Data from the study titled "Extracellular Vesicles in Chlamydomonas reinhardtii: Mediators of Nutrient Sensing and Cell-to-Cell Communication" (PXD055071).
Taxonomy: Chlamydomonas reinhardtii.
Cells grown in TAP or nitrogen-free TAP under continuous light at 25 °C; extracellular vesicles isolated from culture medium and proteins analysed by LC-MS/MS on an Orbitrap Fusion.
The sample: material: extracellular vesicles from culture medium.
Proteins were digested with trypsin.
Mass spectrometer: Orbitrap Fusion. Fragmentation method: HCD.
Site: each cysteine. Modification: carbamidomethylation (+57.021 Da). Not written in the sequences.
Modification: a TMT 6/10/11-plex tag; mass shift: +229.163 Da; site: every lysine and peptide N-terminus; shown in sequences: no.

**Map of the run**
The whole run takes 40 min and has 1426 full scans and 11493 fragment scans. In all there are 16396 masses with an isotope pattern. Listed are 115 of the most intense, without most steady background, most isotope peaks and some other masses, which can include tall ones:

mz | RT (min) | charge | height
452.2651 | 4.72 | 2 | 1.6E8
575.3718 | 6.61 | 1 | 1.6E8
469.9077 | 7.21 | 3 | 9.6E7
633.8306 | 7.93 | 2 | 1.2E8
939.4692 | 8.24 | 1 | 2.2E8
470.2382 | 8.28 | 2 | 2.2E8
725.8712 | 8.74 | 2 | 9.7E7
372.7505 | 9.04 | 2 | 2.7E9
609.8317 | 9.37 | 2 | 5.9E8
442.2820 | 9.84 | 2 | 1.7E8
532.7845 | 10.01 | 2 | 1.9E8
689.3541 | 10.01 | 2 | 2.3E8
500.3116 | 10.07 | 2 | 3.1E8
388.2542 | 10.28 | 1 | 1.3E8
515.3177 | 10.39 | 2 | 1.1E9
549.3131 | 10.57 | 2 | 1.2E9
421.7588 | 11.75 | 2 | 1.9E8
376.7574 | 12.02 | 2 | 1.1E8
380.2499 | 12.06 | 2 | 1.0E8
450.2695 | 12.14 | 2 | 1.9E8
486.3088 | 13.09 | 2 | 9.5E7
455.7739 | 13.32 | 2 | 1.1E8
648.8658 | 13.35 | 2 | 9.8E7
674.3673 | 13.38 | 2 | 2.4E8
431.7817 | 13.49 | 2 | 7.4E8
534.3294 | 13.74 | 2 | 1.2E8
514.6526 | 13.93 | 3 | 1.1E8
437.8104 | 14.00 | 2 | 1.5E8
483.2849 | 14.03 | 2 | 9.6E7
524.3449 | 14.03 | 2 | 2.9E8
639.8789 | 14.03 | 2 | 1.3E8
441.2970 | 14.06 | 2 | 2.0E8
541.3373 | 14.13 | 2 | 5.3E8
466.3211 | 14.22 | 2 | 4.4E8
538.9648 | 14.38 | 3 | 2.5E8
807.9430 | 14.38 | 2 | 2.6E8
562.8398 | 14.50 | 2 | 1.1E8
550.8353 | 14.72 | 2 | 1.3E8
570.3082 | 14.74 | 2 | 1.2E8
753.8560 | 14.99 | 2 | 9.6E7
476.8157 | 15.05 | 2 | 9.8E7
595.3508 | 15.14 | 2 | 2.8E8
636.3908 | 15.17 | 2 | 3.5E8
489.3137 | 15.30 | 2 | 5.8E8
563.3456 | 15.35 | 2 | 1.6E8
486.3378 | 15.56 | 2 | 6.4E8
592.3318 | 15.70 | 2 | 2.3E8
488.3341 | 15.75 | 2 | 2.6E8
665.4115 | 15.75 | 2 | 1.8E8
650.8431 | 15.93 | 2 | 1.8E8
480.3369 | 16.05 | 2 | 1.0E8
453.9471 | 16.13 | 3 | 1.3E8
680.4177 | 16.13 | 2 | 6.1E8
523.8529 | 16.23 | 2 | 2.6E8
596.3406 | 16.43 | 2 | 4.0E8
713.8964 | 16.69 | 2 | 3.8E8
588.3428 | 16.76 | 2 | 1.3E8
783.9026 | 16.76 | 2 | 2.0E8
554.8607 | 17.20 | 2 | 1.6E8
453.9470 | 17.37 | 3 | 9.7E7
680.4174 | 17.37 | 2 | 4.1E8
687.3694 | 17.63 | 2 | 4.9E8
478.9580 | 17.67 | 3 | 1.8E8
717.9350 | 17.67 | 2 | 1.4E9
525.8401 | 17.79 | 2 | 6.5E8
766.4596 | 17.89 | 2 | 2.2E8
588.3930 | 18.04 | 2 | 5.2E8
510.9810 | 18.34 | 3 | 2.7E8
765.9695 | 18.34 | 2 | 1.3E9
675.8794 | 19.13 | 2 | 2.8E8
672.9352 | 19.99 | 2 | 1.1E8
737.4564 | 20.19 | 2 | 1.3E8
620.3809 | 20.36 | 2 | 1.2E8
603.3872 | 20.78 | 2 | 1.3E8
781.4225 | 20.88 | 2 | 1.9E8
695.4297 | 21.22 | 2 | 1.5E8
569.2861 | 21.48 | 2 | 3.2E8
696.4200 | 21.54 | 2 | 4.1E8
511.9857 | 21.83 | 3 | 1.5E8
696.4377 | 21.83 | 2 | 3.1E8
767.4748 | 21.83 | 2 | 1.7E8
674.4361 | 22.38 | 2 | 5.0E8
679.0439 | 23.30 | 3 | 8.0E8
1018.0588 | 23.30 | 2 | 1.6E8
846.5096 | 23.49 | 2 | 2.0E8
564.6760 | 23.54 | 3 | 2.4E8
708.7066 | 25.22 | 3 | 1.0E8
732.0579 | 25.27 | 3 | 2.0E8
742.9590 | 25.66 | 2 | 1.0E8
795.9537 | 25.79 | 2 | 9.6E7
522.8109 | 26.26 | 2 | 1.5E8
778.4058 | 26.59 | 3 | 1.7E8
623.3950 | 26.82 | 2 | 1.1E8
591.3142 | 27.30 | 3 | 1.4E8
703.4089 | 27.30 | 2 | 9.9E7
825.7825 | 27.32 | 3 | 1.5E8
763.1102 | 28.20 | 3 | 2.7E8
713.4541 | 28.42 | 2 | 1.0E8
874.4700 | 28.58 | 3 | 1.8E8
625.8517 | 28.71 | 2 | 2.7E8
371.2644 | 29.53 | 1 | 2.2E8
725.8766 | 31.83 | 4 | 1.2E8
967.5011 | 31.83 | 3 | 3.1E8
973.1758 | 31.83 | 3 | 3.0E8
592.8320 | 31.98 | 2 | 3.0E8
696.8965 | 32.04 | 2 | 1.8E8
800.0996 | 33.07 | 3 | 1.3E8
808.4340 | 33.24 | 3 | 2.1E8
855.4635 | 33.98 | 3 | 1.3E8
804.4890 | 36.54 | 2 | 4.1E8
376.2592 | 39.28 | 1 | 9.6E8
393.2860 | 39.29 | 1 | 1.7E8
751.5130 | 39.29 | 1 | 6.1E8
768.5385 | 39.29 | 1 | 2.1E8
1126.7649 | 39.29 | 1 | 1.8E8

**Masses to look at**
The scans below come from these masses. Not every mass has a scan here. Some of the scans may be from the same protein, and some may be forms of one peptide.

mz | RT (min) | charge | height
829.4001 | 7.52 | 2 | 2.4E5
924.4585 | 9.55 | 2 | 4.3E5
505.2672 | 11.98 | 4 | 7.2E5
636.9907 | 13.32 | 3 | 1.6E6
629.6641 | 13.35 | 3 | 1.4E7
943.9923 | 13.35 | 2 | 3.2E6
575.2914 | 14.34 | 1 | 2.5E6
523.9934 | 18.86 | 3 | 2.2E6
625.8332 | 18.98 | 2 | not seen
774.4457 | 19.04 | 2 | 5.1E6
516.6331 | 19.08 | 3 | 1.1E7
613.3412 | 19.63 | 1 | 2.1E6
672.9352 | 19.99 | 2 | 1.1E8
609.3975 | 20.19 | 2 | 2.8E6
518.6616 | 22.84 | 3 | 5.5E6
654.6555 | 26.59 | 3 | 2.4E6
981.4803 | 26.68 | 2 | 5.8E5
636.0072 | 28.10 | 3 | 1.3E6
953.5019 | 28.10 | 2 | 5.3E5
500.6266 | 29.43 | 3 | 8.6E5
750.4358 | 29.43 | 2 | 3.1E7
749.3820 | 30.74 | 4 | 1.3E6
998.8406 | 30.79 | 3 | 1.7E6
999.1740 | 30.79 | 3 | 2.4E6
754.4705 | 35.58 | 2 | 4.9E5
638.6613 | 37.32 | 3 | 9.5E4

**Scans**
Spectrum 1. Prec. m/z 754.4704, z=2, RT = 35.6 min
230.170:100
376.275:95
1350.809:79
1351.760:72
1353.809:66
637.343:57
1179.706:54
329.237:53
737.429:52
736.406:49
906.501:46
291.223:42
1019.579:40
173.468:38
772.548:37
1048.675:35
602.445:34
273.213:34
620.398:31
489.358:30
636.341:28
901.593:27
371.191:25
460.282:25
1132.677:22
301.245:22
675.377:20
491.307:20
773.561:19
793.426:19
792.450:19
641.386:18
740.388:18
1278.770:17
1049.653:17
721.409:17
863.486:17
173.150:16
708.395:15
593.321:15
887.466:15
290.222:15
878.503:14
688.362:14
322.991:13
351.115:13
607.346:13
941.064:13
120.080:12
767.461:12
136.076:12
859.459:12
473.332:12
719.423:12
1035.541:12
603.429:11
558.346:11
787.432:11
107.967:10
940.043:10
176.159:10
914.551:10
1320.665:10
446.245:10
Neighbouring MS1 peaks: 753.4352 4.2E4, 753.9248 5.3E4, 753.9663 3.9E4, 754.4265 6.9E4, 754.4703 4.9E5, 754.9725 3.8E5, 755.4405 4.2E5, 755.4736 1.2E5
Annotated peaks:
y1 376.275
y2 489.358
y3 602.445
y5 772.548
y6 901.593
y7 1048.675
y8 1179.706
b1 329.237
b2 460.282
b3 607.346
b5 793.426
b6 906.501
b7 1019.579
b8 1132.677
a1 301.245
a6 878.503
imm(F) 120.080
whole tag 230.170
Best candidate: VMFEGILLK - 0.99
From: Fructose-bisphosphate aldolase 1, chloroplastic (ALDCHL, Q42690)

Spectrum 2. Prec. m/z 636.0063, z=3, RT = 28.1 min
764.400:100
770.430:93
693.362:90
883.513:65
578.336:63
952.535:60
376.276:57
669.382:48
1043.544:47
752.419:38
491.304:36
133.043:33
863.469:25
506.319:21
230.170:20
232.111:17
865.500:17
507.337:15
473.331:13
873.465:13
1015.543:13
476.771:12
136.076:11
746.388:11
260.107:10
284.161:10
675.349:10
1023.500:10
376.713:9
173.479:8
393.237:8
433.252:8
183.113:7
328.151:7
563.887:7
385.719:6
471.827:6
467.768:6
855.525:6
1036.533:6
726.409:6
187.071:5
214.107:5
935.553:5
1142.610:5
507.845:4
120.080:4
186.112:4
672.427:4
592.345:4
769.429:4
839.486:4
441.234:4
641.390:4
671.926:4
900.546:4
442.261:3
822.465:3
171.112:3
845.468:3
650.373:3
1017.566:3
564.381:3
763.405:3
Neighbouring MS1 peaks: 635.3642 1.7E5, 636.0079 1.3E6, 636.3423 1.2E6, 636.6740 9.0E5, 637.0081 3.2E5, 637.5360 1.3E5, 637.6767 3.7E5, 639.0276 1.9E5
Annotated peaks:
y1 376.276
y2 491.304
y3 578.336
y4 693.362
y5 764.400
y6 863.469
y7 1023.500
b1 393.237
b2 506.319
b3 669.382
b4 770.430
b5 883.513
b6 1043.544
b7 1142.610
y4-H2O 675.349
y5-H2O 746.388
b4-H2O 752.419
b5-H2O 865.500
a3 641.390
a5 855.525
int(VA) 171.112
int(AD) 187.071
int(CV-CO) 232.111
int(CV) 260.107
imm(C(cam)) 133.043
imm(Y) 136.076
whole tag 230.170
Best candidate: YLYTLCVADSDK - 0.99
From: 60S ribosomal protein L38 (CHLRE_07g325746v5, Q8GUQ9)

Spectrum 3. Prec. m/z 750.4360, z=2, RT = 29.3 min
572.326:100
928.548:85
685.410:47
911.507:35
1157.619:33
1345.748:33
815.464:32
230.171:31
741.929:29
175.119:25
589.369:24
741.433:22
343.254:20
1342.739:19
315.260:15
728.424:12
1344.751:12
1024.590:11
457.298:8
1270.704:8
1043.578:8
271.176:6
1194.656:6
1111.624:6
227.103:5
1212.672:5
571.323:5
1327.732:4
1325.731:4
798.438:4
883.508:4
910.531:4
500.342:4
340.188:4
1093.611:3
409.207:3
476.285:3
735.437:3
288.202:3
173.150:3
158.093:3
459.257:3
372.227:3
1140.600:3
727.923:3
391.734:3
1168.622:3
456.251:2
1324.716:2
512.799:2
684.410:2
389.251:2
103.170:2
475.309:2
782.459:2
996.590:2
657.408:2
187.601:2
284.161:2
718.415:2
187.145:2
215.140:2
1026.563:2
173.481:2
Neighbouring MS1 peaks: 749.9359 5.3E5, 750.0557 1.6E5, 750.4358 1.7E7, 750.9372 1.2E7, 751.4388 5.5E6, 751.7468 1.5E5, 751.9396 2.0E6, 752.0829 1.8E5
Annotated peaks:
y1 175.119
y2 288.202
y3 389.251
y4 476.285
y5 589.369
y6 718.415
y7 815.464
y8 928.548
y9 1043.578
y10 1157.619
b1 343.254
b2 457.298
b3 572.326
b4 685.410
b5 782.459
b6 911.507
b7 1024.590
b8 1111.624
b9 1212.672
y1-NH3 158.093
y2-NH3 271.176
y3-NH3 372.227
y4-NH3 459.257
y7-NH3 798.438
y8-H2O 910.531
y10-NH3 1140.600
b8-H2O 1093.611
b9-H2O 1194.656
a1 315.260
a6 883.508
a7 996.590
prec-H2O^2 741.433
prec-NH3^2 741.929
int(TL-CO) 187.145
int(TL) 215.140
int(PE) 227.103
int(LPE) 340.188
whole tag 230.171
Best candidate: INDLPELSTLR - 0.99
From: IST1-like protein (CHLRE_10g435400v5, A0A2K3DA55)

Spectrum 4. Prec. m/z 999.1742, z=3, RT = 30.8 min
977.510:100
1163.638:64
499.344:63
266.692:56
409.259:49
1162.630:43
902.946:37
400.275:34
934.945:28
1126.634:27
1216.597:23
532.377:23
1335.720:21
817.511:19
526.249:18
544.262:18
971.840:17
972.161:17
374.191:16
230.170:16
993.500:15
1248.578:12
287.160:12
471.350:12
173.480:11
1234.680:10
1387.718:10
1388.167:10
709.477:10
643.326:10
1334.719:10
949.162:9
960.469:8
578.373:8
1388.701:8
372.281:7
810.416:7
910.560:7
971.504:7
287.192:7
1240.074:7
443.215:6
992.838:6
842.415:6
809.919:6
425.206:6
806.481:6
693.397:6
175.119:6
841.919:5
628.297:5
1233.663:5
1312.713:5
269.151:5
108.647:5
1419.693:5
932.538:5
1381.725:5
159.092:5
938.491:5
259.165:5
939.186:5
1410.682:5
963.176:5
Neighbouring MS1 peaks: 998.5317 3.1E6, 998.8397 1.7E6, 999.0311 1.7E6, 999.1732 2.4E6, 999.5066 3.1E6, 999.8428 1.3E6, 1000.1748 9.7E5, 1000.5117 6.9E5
Annotated peaks:
y1 175.119
y2 532.377
y2^2 266.692
y5 817.511
y5^2 409.259
y6 932.538
y12^2 841.919
y14^2 934.945
y20^2 1248.578
b1 287.192
b2 400.275
b3 499.344
b5 709.477
b7 910.560
b9 1126.634
y12-CH4SO^2 809.919
y14-CH4SO^2 902.946
y20-CH4SO^2 1216.597
y20-NH3^2 1240.074
b12-H2O 1381.725
a2 372.281
a3 471.350
prec-CH4SO^3 977.510
prec-H2O^3 992.838
int(PLSNTN[+0.9840]) 628.297
imm(W) 159.092
whole tag 230.170
y12-CH4SO^2 iso1 810.416
y12^2 iso1 842.415
Best candidate: GLVPLSNTN[+0.9840]GESWCM[+15.9949]GLDGLDKR at M+1 - 0.90
From: Fructose-bisphosphate aldolase 1, chloroplastic (ALDCHL, Q42690)

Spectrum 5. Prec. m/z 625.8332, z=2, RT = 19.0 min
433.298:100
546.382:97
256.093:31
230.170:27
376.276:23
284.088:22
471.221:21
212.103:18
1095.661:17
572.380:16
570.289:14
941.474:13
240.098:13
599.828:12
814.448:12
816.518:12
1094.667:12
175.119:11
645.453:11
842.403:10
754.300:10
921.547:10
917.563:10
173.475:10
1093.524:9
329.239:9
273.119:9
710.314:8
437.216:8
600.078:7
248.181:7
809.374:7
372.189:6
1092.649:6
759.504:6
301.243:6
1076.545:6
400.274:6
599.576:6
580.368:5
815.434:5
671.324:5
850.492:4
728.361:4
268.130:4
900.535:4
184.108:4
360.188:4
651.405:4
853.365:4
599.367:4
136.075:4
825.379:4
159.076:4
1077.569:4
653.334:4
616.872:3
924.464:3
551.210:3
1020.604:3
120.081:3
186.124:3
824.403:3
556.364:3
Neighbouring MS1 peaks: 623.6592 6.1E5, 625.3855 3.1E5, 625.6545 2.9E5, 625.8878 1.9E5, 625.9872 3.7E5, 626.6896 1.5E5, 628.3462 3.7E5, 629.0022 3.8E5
Annotated peaks:
y1 175.119
y3 437.216
b1 329.239
b2 400.274
b6 814.448
b8 1076.545
y2-NH3 273.119
a1 301.243
imm(F) 120.081
whole tag 230.170
Best candidate: VAEGIDFDR - 0.90
From: DNA 5'-3' helicase (CHLRE_17g706300v5, A0A2K3CPA2)

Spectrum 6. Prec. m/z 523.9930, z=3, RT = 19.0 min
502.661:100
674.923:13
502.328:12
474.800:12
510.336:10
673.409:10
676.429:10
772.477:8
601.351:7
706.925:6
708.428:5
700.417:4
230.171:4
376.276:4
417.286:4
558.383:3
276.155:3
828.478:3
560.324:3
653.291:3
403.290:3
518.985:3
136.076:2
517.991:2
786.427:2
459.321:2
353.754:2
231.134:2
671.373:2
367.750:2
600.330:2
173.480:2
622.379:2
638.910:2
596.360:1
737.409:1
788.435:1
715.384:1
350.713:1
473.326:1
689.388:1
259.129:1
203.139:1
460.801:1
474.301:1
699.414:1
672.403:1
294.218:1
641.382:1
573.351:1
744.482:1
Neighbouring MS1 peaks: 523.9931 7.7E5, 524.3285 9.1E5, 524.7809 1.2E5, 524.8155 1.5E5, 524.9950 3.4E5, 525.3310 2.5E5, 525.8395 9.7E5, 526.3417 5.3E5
Annotated peaks:
y1 376.276
y3 622.379
y4 737.409
b1^2 294.218
b2^2 367.750
b3^2 417.286
b4^2 474.800
y3-CH4SO 558.383
y4-CH4SO 673.409
y5-CH4SO 772.477
prec-CH4SO^3 502.661
prec-H2O^3 517.991
whole tag 230.171
Best candidate: KFVDVM[+15.9949]K - 0.90
From: Fructose-bisphosphate aldolase 1, chloroplastic (ALDCHL, Q42690)

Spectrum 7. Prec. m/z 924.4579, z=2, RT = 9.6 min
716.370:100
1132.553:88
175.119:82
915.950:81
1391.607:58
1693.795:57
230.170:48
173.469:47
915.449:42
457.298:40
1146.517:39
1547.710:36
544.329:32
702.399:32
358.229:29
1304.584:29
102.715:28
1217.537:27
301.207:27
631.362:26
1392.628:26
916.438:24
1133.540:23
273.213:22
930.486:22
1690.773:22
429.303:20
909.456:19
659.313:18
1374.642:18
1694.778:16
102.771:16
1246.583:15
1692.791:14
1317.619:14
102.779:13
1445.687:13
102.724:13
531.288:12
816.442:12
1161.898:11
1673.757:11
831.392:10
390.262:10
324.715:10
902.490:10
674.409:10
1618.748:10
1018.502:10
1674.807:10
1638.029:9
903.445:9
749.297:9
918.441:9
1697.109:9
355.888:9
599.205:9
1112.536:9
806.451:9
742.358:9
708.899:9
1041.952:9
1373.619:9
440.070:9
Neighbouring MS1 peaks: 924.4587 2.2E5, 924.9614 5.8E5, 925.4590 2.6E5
Annotated peaks:
y1 175.119
y5 531.288
y7 716.370
y8 831.392
y9 918.441
y12 1146.517
y13 1217.537
y14 1304.584
y15 1391.607
y17 1547.710
b1 301.207
b2 358.229
b3 457.298
b4 544.329
b5 631.362
b6 702.399
b8 816.442
b9 930.486
b11 1132.553
b12 1246.583
b13 1317.619
b14 1374.642
b15 1445.687
y15-H2O 1373.619
a1 273.213
a3 429.303
a9 902.490
prec-H2O^2 915.449
prec-NH3^2 915.950
whole tag 230.170
Best candidate: AGVSSAGGNSDNAGALDR - 0.99
From: NAR1.3 (Q6IYG1)

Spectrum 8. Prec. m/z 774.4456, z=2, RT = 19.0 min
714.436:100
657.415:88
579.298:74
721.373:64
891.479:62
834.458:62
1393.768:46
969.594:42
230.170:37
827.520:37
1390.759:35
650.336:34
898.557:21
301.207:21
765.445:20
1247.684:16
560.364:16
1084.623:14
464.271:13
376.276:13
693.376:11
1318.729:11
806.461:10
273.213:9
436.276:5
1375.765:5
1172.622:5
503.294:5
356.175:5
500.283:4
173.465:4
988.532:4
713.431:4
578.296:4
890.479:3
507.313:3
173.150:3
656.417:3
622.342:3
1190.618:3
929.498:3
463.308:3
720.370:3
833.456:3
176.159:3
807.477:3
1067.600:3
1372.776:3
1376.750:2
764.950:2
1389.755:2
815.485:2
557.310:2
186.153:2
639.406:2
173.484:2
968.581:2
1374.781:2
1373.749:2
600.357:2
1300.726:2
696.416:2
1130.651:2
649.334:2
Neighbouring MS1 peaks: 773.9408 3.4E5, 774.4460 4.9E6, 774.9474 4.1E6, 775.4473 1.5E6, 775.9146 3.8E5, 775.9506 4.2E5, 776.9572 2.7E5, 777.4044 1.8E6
Annotated peaks:
y1 376.276
y2 463.308
y3 560.364
y4 657.415
y5 714.436
y6 827.520
y7 898.557
y8 969.594
y9 1084.623
y10 1247.684
b1 301.207
b2 464.271
b3 579.298
b4 650.336
b5 721.373
b6 834.458
b7 891.479
b8 988.532
b10 1172.622
y4-H2O 639.406
y9-NH3 1067.600
a1 273.213
a2 436.276
a4 622.342
a5 693.376
a6 806.461
prec-H2O^2 765.445
whole tag 230.170
Best candidate: AYDAALGPPSK - 0.99
From: IST1-like protein (CHLRE_10g435400v5, A0A2K3DA55)

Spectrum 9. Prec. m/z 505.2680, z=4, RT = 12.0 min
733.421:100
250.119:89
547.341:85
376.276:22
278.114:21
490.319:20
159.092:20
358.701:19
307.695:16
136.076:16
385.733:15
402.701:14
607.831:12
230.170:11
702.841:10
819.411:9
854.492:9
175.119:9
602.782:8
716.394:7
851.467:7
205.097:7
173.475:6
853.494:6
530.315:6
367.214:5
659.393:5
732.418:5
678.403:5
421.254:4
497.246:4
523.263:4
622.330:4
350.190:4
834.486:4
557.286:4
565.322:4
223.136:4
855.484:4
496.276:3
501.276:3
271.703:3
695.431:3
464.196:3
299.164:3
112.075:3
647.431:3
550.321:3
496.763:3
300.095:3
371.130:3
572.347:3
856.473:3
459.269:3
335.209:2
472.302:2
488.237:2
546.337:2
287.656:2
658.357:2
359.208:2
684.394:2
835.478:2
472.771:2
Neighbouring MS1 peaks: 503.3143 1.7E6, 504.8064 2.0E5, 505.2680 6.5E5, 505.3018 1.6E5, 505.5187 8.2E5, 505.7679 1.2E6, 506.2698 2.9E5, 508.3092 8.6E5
Annotated peaks:
y1 175.119
y3^2 223.136
y4^2 287.656
y6^2 402.701
y10^2 602.782
y12^2 702.841
b3^2 307.695
b8^2 550.321
b9^2 607.831
b10^2 658.357
y4-NH3 557.286
b4-NH3 684.394
b6-NH3 854.492
whole tag 230.170
Best candidate: RLDSIGVEN[+0.9840]TEENRR - 0.98
From: Fructose-bisphosphate aldolase 1, chloroplastic (ALDCHL, Q42690)

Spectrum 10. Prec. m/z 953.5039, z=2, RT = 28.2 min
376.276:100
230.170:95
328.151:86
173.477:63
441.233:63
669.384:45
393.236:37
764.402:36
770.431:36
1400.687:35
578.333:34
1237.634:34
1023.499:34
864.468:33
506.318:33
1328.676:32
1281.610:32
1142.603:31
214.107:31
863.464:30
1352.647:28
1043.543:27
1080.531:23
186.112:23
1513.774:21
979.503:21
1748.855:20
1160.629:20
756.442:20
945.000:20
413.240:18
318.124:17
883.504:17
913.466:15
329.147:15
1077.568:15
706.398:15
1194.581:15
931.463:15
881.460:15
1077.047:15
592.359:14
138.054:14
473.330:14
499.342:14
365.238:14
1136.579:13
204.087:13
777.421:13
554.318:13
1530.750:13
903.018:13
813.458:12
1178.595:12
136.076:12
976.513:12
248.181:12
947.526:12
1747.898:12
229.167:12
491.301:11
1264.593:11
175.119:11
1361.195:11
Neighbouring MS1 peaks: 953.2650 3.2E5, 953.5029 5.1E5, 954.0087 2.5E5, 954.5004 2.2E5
The same neutral mass as scan 2, at another charge and at about the same time. The peaks in common include that scan's b6, b7, y1, y2, y3, y5, y6 and y7.
Annotated peaks:
y1 376.276
y2 491.301
y3 578.333
y5 764.402
y6 863.464
y7 1023.499
y8 1136.579
y9 1237.634
y10 1400.687
y11 1513.774
b1 393.236
b2 506.318
b3 669.384
b4 770.431
b5 883.504
b6 1043.543
b7 1142.603
b9 1328.676
b11 1530.750
a1 365.238
prec-NH3^2 945.000
imm(Y) 136.076
whole tag 230.170
y6 iso1 864.468
Best candidate: YLYTLCVADSDK - 0.99
From: 60S ribosomal protein L38 (CHLRE_07g325746v5, Q8GUQ9)

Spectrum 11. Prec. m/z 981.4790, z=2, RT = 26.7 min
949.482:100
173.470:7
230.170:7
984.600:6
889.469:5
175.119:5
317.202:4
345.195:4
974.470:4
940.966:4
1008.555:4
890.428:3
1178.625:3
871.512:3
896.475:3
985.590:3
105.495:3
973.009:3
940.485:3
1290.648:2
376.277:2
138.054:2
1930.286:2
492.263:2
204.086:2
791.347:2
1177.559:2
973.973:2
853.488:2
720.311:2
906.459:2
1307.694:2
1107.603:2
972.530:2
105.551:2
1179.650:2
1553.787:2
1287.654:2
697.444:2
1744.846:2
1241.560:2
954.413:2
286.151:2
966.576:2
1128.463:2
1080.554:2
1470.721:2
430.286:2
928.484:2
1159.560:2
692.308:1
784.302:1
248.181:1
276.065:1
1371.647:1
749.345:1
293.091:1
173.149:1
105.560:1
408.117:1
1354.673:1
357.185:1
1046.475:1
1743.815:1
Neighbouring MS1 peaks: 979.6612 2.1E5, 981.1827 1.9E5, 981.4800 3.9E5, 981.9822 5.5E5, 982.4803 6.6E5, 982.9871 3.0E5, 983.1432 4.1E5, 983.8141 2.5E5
Annotated peaks:
y1 175.119
y9 1008.555
y10 1107.603
y12 1307.694
y13 1470.721
b1 345.195
b4 784.302
b6 954.413
b8 1128.463
b9 1241.560
y2-NH3 286.151
y3-NH3 357.185
y12-NH3 1290.648
b5-CH4SO 791.347
b9-CH4SO 1177.559
a1 317.202
prec-CH4SO^2 949.482
whole tag 230.170
Best candidate: DM[+15.9949]M[+31.9898]EAVSSIIYAAQR - 0.40
From: IST1-like protein (CHLRE_10g435400v5, A0A2K3DA55), if the peptide is right

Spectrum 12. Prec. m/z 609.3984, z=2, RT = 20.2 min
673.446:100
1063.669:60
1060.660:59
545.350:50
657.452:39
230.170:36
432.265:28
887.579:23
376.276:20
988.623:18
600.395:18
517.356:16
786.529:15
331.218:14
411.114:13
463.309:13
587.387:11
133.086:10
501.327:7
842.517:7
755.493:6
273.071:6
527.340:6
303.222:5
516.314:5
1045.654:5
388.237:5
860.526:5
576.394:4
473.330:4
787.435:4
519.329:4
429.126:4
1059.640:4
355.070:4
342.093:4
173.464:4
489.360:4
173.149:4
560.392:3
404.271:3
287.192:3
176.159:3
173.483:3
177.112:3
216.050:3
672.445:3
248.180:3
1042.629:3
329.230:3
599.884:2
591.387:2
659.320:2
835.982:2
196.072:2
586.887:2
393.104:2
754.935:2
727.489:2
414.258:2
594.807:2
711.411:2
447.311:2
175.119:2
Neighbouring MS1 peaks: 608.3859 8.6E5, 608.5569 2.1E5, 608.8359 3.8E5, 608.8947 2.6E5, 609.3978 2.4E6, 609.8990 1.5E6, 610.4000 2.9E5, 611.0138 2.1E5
Annotated peaks:
y1 376.276
y2 463.309
y3 576.394
y4 673.446
y5 786.529
y6 887.579
b1 331.218
b2 432.265
b3 545.350
b5 755.493
b6 842.517
b2-H2O 414.258
b3-H2O 527.340
a1 303.222
a2 404.271
a3 517.356
a5 727.489
prec-H2O^2 600.395
whole tag 230.170
Best candidate: TTLPLSK - 0.95
From: NAR1.3 (Q6IYG1)

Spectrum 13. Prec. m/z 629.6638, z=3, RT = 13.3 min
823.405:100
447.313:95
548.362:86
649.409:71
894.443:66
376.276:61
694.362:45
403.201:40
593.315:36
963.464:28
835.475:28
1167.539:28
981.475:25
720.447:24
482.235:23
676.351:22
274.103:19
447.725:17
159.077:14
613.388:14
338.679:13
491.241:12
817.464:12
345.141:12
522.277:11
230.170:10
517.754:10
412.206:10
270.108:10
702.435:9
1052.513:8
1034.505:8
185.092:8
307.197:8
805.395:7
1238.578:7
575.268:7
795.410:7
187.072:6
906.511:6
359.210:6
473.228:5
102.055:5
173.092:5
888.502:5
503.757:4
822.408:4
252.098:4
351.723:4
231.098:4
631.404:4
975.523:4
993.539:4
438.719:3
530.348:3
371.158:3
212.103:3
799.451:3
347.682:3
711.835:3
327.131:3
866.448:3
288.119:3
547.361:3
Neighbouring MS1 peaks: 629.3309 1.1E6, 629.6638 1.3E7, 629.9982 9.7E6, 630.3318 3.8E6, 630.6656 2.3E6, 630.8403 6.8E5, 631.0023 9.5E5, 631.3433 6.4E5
Annotated peaks:
y1 376.276
y2 447.313
y3 548.362
y4 649.409
y5 720.447
y6 835.475
y7 906.511
y8 993.539
b1 359.210
b2 522.277
b3 593.315
b4 694.362
b5 823.405
b6 894.443
b7 981.475
b8 1052.513
b9 1167.539
b10 1238.578
y3-H2O 530.348
y4-H2O 631.404
y5-H2O 702.435
y5-H2O^2 351.723
y6-H2O 817.464
y7-H2O 888.502
b4-H2O 676.351
b5-H2O 805.395
b7-H2O 963.464
b8-H2O 1034.505
a5 795.410
a6 866.448
int(AS) 159.077
int(AT) 173.092
int(AD) 187.072
int(TE) 231.098
int(EAS-H2O) 270.108
int(SAD) 274.103
int(EAS) 288.119
int(ASAD) 345.141
imm(E) 102.055
whole tag 230.170
Best candidate: EYATEASADATTAK - 0.99
From: IST1-like protein (CHLRE_10g435400v5, A0A2K3DA55)

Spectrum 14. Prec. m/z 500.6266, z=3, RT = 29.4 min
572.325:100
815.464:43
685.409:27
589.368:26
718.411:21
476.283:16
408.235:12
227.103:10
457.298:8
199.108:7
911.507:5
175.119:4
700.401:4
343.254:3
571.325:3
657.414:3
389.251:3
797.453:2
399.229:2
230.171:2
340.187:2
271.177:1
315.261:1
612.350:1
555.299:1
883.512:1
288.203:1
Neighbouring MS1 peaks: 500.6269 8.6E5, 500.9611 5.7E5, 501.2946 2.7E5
The same neutral mass as scan 3, at another charge and at about the same time. Shared peaks include scan 3's b6, y1, y2, y3, y4, y5, y6 and y7.
Annotated peaks:
y1 175.119
y2 288.203
y3 389.251
y4 476.283
y5 589.368
y6 718.411
y7 815.464
y7^2 408.235
b1 343.254
b2 457.298
b3 572.325
b4 685.409
b6 911.507
y2-NH3 271.177
y6-H2O 700.401
y7-H2O 797.453
y7-H2O^2 399.229
b3-NH3 555.299
a1 315.261
a4 657.414
a6 883.512
int(PE-CO) 199.108
int(PE) 227.103
int(LPE) 340.187
whole tag 230.171
Best candidate: INDLPELSTLR - 0.99
From: IST1-like protein (CHLRE_10g435400v5, A0A2K3DA55)

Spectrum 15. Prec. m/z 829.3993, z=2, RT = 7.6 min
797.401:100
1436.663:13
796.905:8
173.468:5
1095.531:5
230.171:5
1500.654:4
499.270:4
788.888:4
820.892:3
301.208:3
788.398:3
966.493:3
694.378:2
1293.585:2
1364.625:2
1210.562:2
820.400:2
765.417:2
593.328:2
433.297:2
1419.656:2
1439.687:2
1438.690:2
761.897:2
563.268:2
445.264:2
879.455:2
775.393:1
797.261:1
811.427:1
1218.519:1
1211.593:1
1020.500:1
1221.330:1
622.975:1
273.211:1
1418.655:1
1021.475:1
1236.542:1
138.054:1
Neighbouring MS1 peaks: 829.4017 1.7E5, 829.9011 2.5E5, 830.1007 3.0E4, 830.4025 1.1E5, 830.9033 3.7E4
Annotated peaks:
y2 433.297
y3 593.328
y4 694.378
y5 765.417
y6 879.455
y7 966.493
y8 1095.531
y9 1210.562
b1 301.208
b3 563.268
b3-CH4SO 499.270
a1 273.211
prec-CH4SO^2 797.401
prec-H2O^2 820.400
prec-NH3^2 820.892
whole tag 230.171
Best candidate: AM[+15.9949]DESNATCGK - 0.90
From: Fructose-bisphosphate aldolase 1, chloroplastic (ALDCHL, Q42690)

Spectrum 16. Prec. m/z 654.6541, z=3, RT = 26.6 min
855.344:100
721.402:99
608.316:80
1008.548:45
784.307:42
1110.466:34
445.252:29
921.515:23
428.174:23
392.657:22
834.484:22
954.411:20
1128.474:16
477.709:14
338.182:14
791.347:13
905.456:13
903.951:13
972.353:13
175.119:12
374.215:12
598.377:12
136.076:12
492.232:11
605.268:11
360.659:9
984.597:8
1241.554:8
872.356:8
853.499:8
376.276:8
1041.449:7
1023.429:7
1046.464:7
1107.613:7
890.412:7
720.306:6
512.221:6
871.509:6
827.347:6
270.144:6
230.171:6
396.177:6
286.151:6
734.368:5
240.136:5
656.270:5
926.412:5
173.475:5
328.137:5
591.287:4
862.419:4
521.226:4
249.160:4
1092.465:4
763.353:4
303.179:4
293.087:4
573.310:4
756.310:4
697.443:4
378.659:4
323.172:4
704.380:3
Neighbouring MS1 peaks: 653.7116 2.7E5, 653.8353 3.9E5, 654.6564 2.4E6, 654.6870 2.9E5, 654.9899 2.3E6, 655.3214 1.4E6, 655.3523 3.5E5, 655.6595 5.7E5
Annotated peaks:
y1 175.119
y2 303.179
y3 374.215
y4 445.252
y5 608.316
y6 721.402
y7 834.484
y8 921.515
y9 1008.548
y10 1107.613
b2 492.232
b4 784.307
b5 855.344
b6 954.411
b7 1041.449
b8 1128.474
b9 1241.554
y2-NH3 286.151
y5-NH3 591.287
y6-NH3 704.380
b4-CH4SO 720.306
b5-CH4SO 791.347
b6-CH4SO 890.412
b7-H2O 1023.429
b8-H2O 1110.466
a4 756.310
a5 827.347
a6 926.412
imm(Y) 136.076
whole tag 230.171
Best candidate: DM[+15.9949]M[+31.9898]EAVSSIIYAAQR - 0.90
From: IST1-like protein (CHLRE_10g435400v5, A0A2K3DA55)

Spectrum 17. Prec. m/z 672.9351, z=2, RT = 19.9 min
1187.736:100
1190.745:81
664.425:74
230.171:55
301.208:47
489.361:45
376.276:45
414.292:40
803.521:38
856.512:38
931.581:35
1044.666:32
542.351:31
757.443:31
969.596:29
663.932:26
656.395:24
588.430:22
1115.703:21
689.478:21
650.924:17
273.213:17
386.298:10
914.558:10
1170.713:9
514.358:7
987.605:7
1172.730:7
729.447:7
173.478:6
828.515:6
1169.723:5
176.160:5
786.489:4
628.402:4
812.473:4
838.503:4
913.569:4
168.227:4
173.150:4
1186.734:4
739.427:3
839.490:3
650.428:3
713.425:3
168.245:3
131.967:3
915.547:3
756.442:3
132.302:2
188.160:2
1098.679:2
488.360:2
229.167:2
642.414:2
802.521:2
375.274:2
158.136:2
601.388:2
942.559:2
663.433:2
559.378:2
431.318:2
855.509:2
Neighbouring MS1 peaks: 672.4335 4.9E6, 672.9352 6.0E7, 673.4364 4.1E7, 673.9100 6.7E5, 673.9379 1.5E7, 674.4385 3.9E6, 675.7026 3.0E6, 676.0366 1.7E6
Annotated peaks:
y1 376.276
y2 489.361
y3 588.430
y4 689.478
y5 803.521
y6 931.581
y7 1044.666
b1 301.208
b2 414.292
b3 542.351
b4 656.395
b5 757.443
b6 856.512
b7 969.596
y5-NH3 786.489
y6-H2O 913.569
y6-NH3 914.558
b5-H2O 739.427
b6-H2O 838.503
b6-NH3 839.490
a1 273.213
a2 386.298
a3 514.358
a4 628.402
a5 729.447
a6 828.515
prec-H2O^2 663.932
prec-NH3^2 664.425
whole tag 230.171
Best candidate: ALQNTVLK - 0.99
From: Fructose-bisphosphate aldolase 1, chloroplastic (ALDCHL, Q42690)

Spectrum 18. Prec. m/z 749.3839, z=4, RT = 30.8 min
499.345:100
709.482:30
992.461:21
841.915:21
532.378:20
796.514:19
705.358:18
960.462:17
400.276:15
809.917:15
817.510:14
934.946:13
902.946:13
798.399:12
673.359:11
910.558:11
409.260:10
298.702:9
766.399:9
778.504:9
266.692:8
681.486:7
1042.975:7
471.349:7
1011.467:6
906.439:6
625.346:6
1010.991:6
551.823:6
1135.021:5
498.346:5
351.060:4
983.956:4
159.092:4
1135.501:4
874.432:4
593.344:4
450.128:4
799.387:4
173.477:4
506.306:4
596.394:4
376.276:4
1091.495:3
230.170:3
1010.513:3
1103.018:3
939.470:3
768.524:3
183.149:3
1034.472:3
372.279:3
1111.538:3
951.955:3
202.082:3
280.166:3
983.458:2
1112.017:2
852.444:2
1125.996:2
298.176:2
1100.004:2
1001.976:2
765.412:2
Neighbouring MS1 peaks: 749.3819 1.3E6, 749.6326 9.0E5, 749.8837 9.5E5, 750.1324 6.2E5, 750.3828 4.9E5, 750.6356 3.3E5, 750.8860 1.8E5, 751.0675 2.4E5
Annotated peaks:
y2 532.378
y2^2 266.692
y5 817.510
y5^2 409.260
y8^2 551.823
y9^2 625.346
y10^2 705.358
y11^2 798.399
y12^2 841.915
y13^2 906.439
y14^2 934.946
y15^2 992.461
y16^2 1042.975
y17^2 1100.004
b2 400.276
b3 499.345
b4 596.394
b5 709.482
b6 796.514
b7 910.558
y9-CH4SO^2 593.344
y10-CH4SO^2 673.359
y11-CH4SO^2 766.399
y12-CH4SO^2 809.917
y13-CH4SO^2 874.432
y14-CH4SO^2 902.946
y15-CH4SO^2 960.462
y15-H2O^2 983.458
y16-CH4SO^2 1010.991
y16-NH3^2 1034.472
y17-NH3^2 1091.495
b6-H2O 778.504
a2 372.279
a3 471.349
a5 681.486
a6 768.524
int(SN) 202.082
int(PLS-H2O) 280.166
int(PLS) 298.176
imm(W) 159.092
whole tag 230.170
y15-H2O^2 iso1 983.956
Best candidate: GLVPLSNTN[+0.9840]GESWCM[+15.9949]GLDGLDKR - 0.98
From: Fructose-bisphosphate aldolase 1, chloroplastic (ALDCHL, Q42690)

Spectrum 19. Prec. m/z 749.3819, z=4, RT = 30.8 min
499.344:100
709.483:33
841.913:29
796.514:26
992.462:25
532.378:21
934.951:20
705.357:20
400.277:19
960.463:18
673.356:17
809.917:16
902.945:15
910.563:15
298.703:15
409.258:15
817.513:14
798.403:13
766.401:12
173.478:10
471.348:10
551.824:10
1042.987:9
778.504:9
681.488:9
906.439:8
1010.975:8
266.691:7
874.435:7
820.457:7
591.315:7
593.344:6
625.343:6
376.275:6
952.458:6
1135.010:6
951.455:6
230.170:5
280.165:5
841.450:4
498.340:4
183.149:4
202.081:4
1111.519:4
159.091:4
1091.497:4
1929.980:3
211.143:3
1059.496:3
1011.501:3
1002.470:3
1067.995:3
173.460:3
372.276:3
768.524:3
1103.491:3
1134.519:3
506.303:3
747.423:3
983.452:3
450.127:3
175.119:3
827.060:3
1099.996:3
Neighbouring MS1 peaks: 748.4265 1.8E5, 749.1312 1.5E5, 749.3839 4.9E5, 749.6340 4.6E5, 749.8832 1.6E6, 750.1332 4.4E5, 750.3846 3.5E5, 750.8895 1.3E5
The same precursor as scan 18 and at about the same time. Shared peaks include scan 18's y10^2, y11^2, y12^2, y13^2, y14^2, y15^2, y16^2 and y17^2.
Annotated peaks:
y1 175.119
y2 532.378
y2^2 266.691
y5 817.513
y5^2 409.258
y8^2 551.824
y9^2 625.343
y10^2 705.357
y11^2 798.403
y12^2 841.913
y13^2 906.439
y14^2 934.951
y15^2 992.462
y16^2 1042.987
y17^2 1099.996
b2 400.277
b3 499.344
b5 709.483
b6 796.514
b7 910.563
y9-CH4SO^2 593.344
y10-CH4SO^2 673.356
y11-CH4SO^2 766.401
y12-CH4SO^2 809.917
y13-CH4SO^2 874.435
y14-CH4SO^2 902.945
y15-CH4SO^2 960.463
y15-H2O^2 983.452
y17-NH3^2 1091.497
y18-H2O^2 1134.519
y18-NH3^2 1135.010
b6-H2O 778.504
a2 372.276
a3 471.348
a5 681.488
a6 768.524
int(PL-CO) 183.149
int(SN) 202.081
int(PL) 211.143
imm(W) 159.091
whole tag 230.170
Best candidate: GLVPLSNTN[+0.9840]GESWCM[+15.9949]GLDGLDKR - 0.98
From: Fructose-bisphosphate aldolase 1, chloroplastic (ALDCHL, Q42690)

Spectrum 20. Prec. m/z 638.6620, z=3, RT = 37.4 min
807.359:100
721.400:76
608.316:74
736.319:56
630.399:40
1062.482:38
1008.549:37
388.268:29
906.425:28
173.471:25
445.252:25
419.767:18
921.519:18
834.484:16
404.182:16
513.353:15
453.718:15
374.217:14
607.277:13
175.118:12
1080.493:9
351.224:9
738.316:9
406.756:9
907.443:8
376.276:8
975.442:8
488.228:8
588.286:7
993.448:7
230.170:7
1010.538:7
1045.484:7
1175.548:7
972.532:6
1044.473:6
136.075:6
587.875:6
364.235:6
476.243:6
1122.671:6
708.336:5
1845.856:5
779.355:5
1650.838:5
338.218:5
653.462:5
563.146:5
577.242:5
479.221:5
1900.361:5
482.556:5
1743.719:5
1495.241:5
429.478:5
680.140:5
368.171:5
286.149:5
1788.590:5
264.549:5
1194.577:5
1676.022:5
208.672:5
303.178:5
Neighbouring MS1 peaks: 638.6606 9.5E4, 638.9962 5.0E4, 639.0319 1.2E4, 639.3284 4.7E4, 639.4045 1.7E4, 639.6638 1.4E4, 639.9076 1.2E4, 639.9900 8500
Relative to scan 16, the neutral mass is about 47.98 Da lighter. The peaks in common include that scan's y2, y3, y4, y5, y6, y7, y8 and y9. Shifted by that mass: scan 16's b4 to 736.319, b5 to 807.359, b6 to 906.425, b8 to 1080.493.
Annotated peaks:
y1 175.118
y2 303.178
y3 374.217
y4 445.252
y5 608.316
y6 721.400
y7 834.484
y8 921.519
y9 1008.549
b2 476.243
b3 607.277
b4 736.319
b5 807.359
b6 906.425
b7 993.448
b8 1080.493
y2-NH3 286.149
b7-H2O 975.442
b8-H2O 1062.482
imm(Y) 136.075
whole tag 230.170
Best candidate: DMMEAVSSIIYAAQR - 0.99
From: IST1-like protein (CHLRE_10g435400v5, A0A2K3DA55)

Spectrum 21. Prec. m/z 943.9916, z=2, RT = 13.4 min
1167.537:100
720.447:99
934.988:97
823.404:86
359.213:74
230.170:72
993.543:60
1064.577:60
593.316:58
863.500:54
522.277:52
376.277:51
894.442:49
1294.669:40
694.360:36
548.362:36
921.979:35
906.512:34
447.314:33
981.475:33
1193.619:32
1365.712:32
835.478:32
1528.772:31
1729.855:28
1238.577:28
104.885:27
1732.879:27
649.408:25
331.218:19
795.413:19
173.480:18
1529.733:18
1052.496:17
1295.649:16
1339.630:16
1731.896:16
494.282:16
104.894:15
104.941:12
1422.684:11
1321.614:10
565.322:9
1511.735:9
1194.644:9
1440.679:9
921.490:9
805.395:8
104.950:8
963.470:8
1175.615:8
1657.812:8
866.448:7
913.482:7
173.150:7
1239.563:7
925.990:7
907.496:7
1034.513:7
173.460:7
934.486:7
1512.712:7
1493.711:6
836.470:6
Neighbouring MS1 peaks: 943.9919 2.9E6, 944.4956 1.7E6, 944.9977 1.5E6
The same neutral mass as scan 13, in a different charge state and at about the same time. The peaks in common include scan 13's y1, y2, y3, y4, y5, y6, y7 and y8.
Annotated peaks:
y1 376.277
y2 447.314
y3 548.362
y4 649.408
y5 720.447
y6 835.478
y7 906.512
y8 993.543
y9 1064.577
y10 1193.619
y11 1294.669
y12 1365.712
y13 1528.772
b1 359.213
b2 522.277
b3 593.316
b4 694.360
b5 823.404
b6 894.442
b7 981.475
b9 1167.537
b10 1238.577
b11 1339.630
b12 1440.679
y10-H2O 1175.615
b5-H2O 805.395
b7-H2O 963.470
b11-H2O 1321.614
b13-H2O 1493.711
a1 331.218
a2 494.282
a3 565.322
a5 795.413
a6 866.448
prec-H2O^2 934.988
whole tag 230.170
Best candidate: EYATEASADATTAK - 0.99
From: IST1-like protein (CHLRE_10g435400v5, A0A2K3DA55)

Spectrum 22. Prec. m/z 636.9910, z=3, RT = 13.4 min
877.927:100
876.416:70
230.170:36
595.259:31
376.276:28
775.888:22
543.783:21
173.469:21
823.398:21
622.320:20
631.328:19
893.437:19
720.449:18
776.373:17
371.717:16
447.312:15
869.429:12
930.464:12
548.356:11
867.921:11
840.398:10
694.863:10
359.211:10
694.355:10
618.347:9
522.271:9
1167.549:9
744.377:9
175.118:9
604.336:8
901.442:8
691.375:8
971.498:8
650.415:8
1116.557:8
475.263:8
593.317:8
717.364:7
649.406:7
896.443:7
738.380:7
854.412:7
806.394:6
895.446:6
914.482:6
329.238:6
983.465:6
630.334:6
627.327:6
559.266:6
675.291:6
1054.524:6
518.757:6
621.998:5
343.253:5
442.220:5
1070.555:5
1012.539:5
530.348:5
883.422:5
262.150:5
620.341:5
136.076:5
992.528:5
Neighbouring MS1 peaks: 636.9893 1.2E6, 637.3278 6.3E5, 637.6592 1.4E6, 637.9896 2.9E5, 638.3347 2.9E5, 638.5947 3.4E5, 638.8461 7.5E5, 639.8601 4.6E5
Against scan 13, the neutral mass is about 21.98 Da heavier. Recurring here: scan 13's b3, b4, b5, y1, y2, y3, y4 and y5.
Annotated peaks:
y1 376.276
y2 447.312
y3 548.356
y4 649.406
y5 720.449
y9^2 543.783
y13^2 775.888
b1 359.211
b2 522.271
b3 593.317
b4 694.355
b5 823.398
y3-H2O 530.348
b6-H2O 876.416
imm(Y) 136.076
whole tag 230.170
Best candidate: EYATEASADATTAK with a sodium ion in place of a proton (+21.982 Da); the site is not settled - 0.90
From: IST1-like protein (CHLRE_10g435400v5, A0A2K3DA55)

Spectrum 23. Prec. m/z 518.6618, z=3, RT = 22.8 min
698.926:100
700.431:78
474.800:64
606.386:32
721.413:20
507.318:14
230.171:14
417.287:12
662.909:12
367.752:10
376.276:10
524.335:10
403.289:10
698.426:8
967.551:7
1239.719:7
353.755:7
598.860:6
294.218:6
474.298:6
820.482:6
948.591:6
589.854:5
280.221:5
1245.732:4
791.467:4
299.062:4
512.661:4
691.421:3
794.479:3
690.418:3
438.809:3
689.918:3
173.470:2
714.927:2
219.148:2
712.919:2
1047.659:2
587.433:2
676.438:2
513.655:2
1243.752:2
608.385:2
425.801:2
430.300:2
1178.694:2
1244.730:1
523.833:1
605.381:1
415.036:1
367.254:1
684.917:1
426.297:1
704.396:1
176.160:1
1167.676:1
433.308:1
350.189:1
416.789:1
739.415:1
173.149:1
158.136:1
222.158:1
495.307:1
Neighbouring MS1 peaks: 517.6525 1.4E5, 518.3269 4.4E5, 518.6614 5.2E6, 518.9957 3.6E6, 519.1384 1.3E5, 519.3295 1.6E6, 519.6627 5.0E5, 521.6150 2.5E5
Relative to scan 6, the neutral mass is about 15.99 Da lighter. Recurring here: scan 6's b1^2, b2^2, b3^2, b4^2 and y1. Moved by the same mass: that scan's y3 to 606.386, y4 to 721.413.
Annotated peaks:
y1 376.276
y2 507.318
y3 606.386
y4 721.413
y5 820.482
y6 967.551
b1 587.433
b1^2 294.218
b2^2 367.752
b3^2 417.287
b4 948.591
b4^2 474.800
b5 1047.659
b5^2 524.335
b6 1178.694
b6^2 589.854
prec-H2O^3 512.661
whole tag 230.171
Best candidate: KFVDVMK - 0.99
From: Fructose-bisphosphate aldolase 1, chloroplastic (ALDCHL, Q42690)

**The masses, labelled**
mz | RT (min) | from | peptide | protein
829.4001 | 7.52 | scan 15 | AM[+15.9949]DESNATCGK | ALDCHL
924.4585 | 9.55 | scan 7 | AGVSSAGGNSDNAGALDR | NAR1.3 (Q6IYG1)
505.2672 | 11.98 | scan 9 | RLDSIGVEN[+0.9840]TEENRR | ALDCHL
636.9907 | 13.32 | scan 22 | EYATEASADATTAK with a sodium ion in place of a proton (+21.982 Da); the site is not settled | IST1-like protein (A0A2K3DA55)
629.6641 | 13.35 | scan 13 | EYATEASADATTAK | IST1-like protein (A0A2K3DA55)
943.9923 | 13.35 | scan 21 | EYATEASADATTAK | IST1-like protein (A0A2K3DA55)
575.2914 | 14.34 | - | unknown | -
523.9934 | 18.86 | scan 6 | KFVDVM[+15.9949]K | ALDCHL
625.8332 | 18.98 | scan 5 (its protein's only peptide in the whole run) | VAEGIDFDR | DNA 5'-3' helicase (A0A2K3CPA2) (rests on one peptide)
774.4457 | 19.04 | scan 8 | AYDAALGPPSK | IST1-like protein (A0A2K3DA55)
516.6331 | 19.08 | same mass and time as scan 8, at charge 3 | AYDAALGPPSK | IST1-like protein (A0A2K3DA55)
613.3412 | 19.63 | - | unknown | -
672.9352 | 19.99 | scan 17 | ALQNTVLK | ALDCHL
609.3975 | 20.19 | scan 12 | TTLPLSK | NAR1.3 (Q6IYG1)
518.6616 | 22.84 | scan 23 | KFVDVMK | ALDCHL
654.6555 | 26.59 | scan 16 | DM[+15.9949]M[+31.9898]EAVSSIIYAAQR | IST1-like protein (A0A2K3DA55)
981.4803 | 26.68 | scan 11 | DM[+15.9949]M[+31.9898]EAVSSIIYAAQR (only a guess) | IST1-like protein (A0A2K3DA55), if the peptide is right
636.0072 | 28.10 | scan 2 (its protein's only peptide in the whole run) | YLYTLCVADSDK | 60S ribosomal protein L38 (Q8GUQ9) (rests on one peptide)
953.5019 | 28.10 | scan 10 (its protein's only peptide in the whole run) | YLYTLCVADSDK | 60S ribosomal protein L38 (Q8GUQ9) (rests on one peptide)
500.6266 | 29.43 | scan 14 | INDLPELSTLR | IST1-like protein (A0A2K3DA55)
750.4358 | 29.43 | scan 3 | INDLPELSTLR | IST1-like protein (A0A2K3DA55)
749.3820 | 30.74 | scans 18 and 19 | GLVPLSNTN[+0.9840]GESWCM[+15.9949]GLDGLDKR | ALDCHL
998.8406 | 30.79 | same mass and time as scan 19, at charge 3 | GLVPLSNTN[+0.9840]GESWCM[+15.9949]GLDGLDKR | ALDCHL
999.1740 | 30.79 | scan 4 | GLVPLSNTN[+0.9840]GESWCM[+15.9949]GLDGLDKR at M+1 | ALDCHL
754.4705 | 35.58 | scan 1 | VMFEGILLK | ALDCHL
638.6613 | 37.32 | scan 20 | DMMEAVSSIIYAAQR | IST1-like protein (A0A2K3DA55)

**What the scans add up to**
- Scans 1, 4, 6, 9, 15, 17, 18, 19 and 23: 6 peptides of Fructose-bisphosphate aldolase 1, chloroplastic (ALDCHL, Q42690). These scans cover residues 50-75, 110-116, 129-151, 238-246 and 319-326 of its 377 residues.
- Scans 3, 8, 13, 14, 16, 20, 21 and 22: 4 peptides of IST1-like protein (CHLRE_10g435400v5, A0A2K3DA55). These scans cover residues 95-120, 130-143 and 395-405 of its 454 residues. Scan 11 may belong here too.
- Scans 7 and 12: 2 peptides of NAR1.3 (Q6IYG1). These scans cover residues 169-175 and 482-499 of its 561 residues.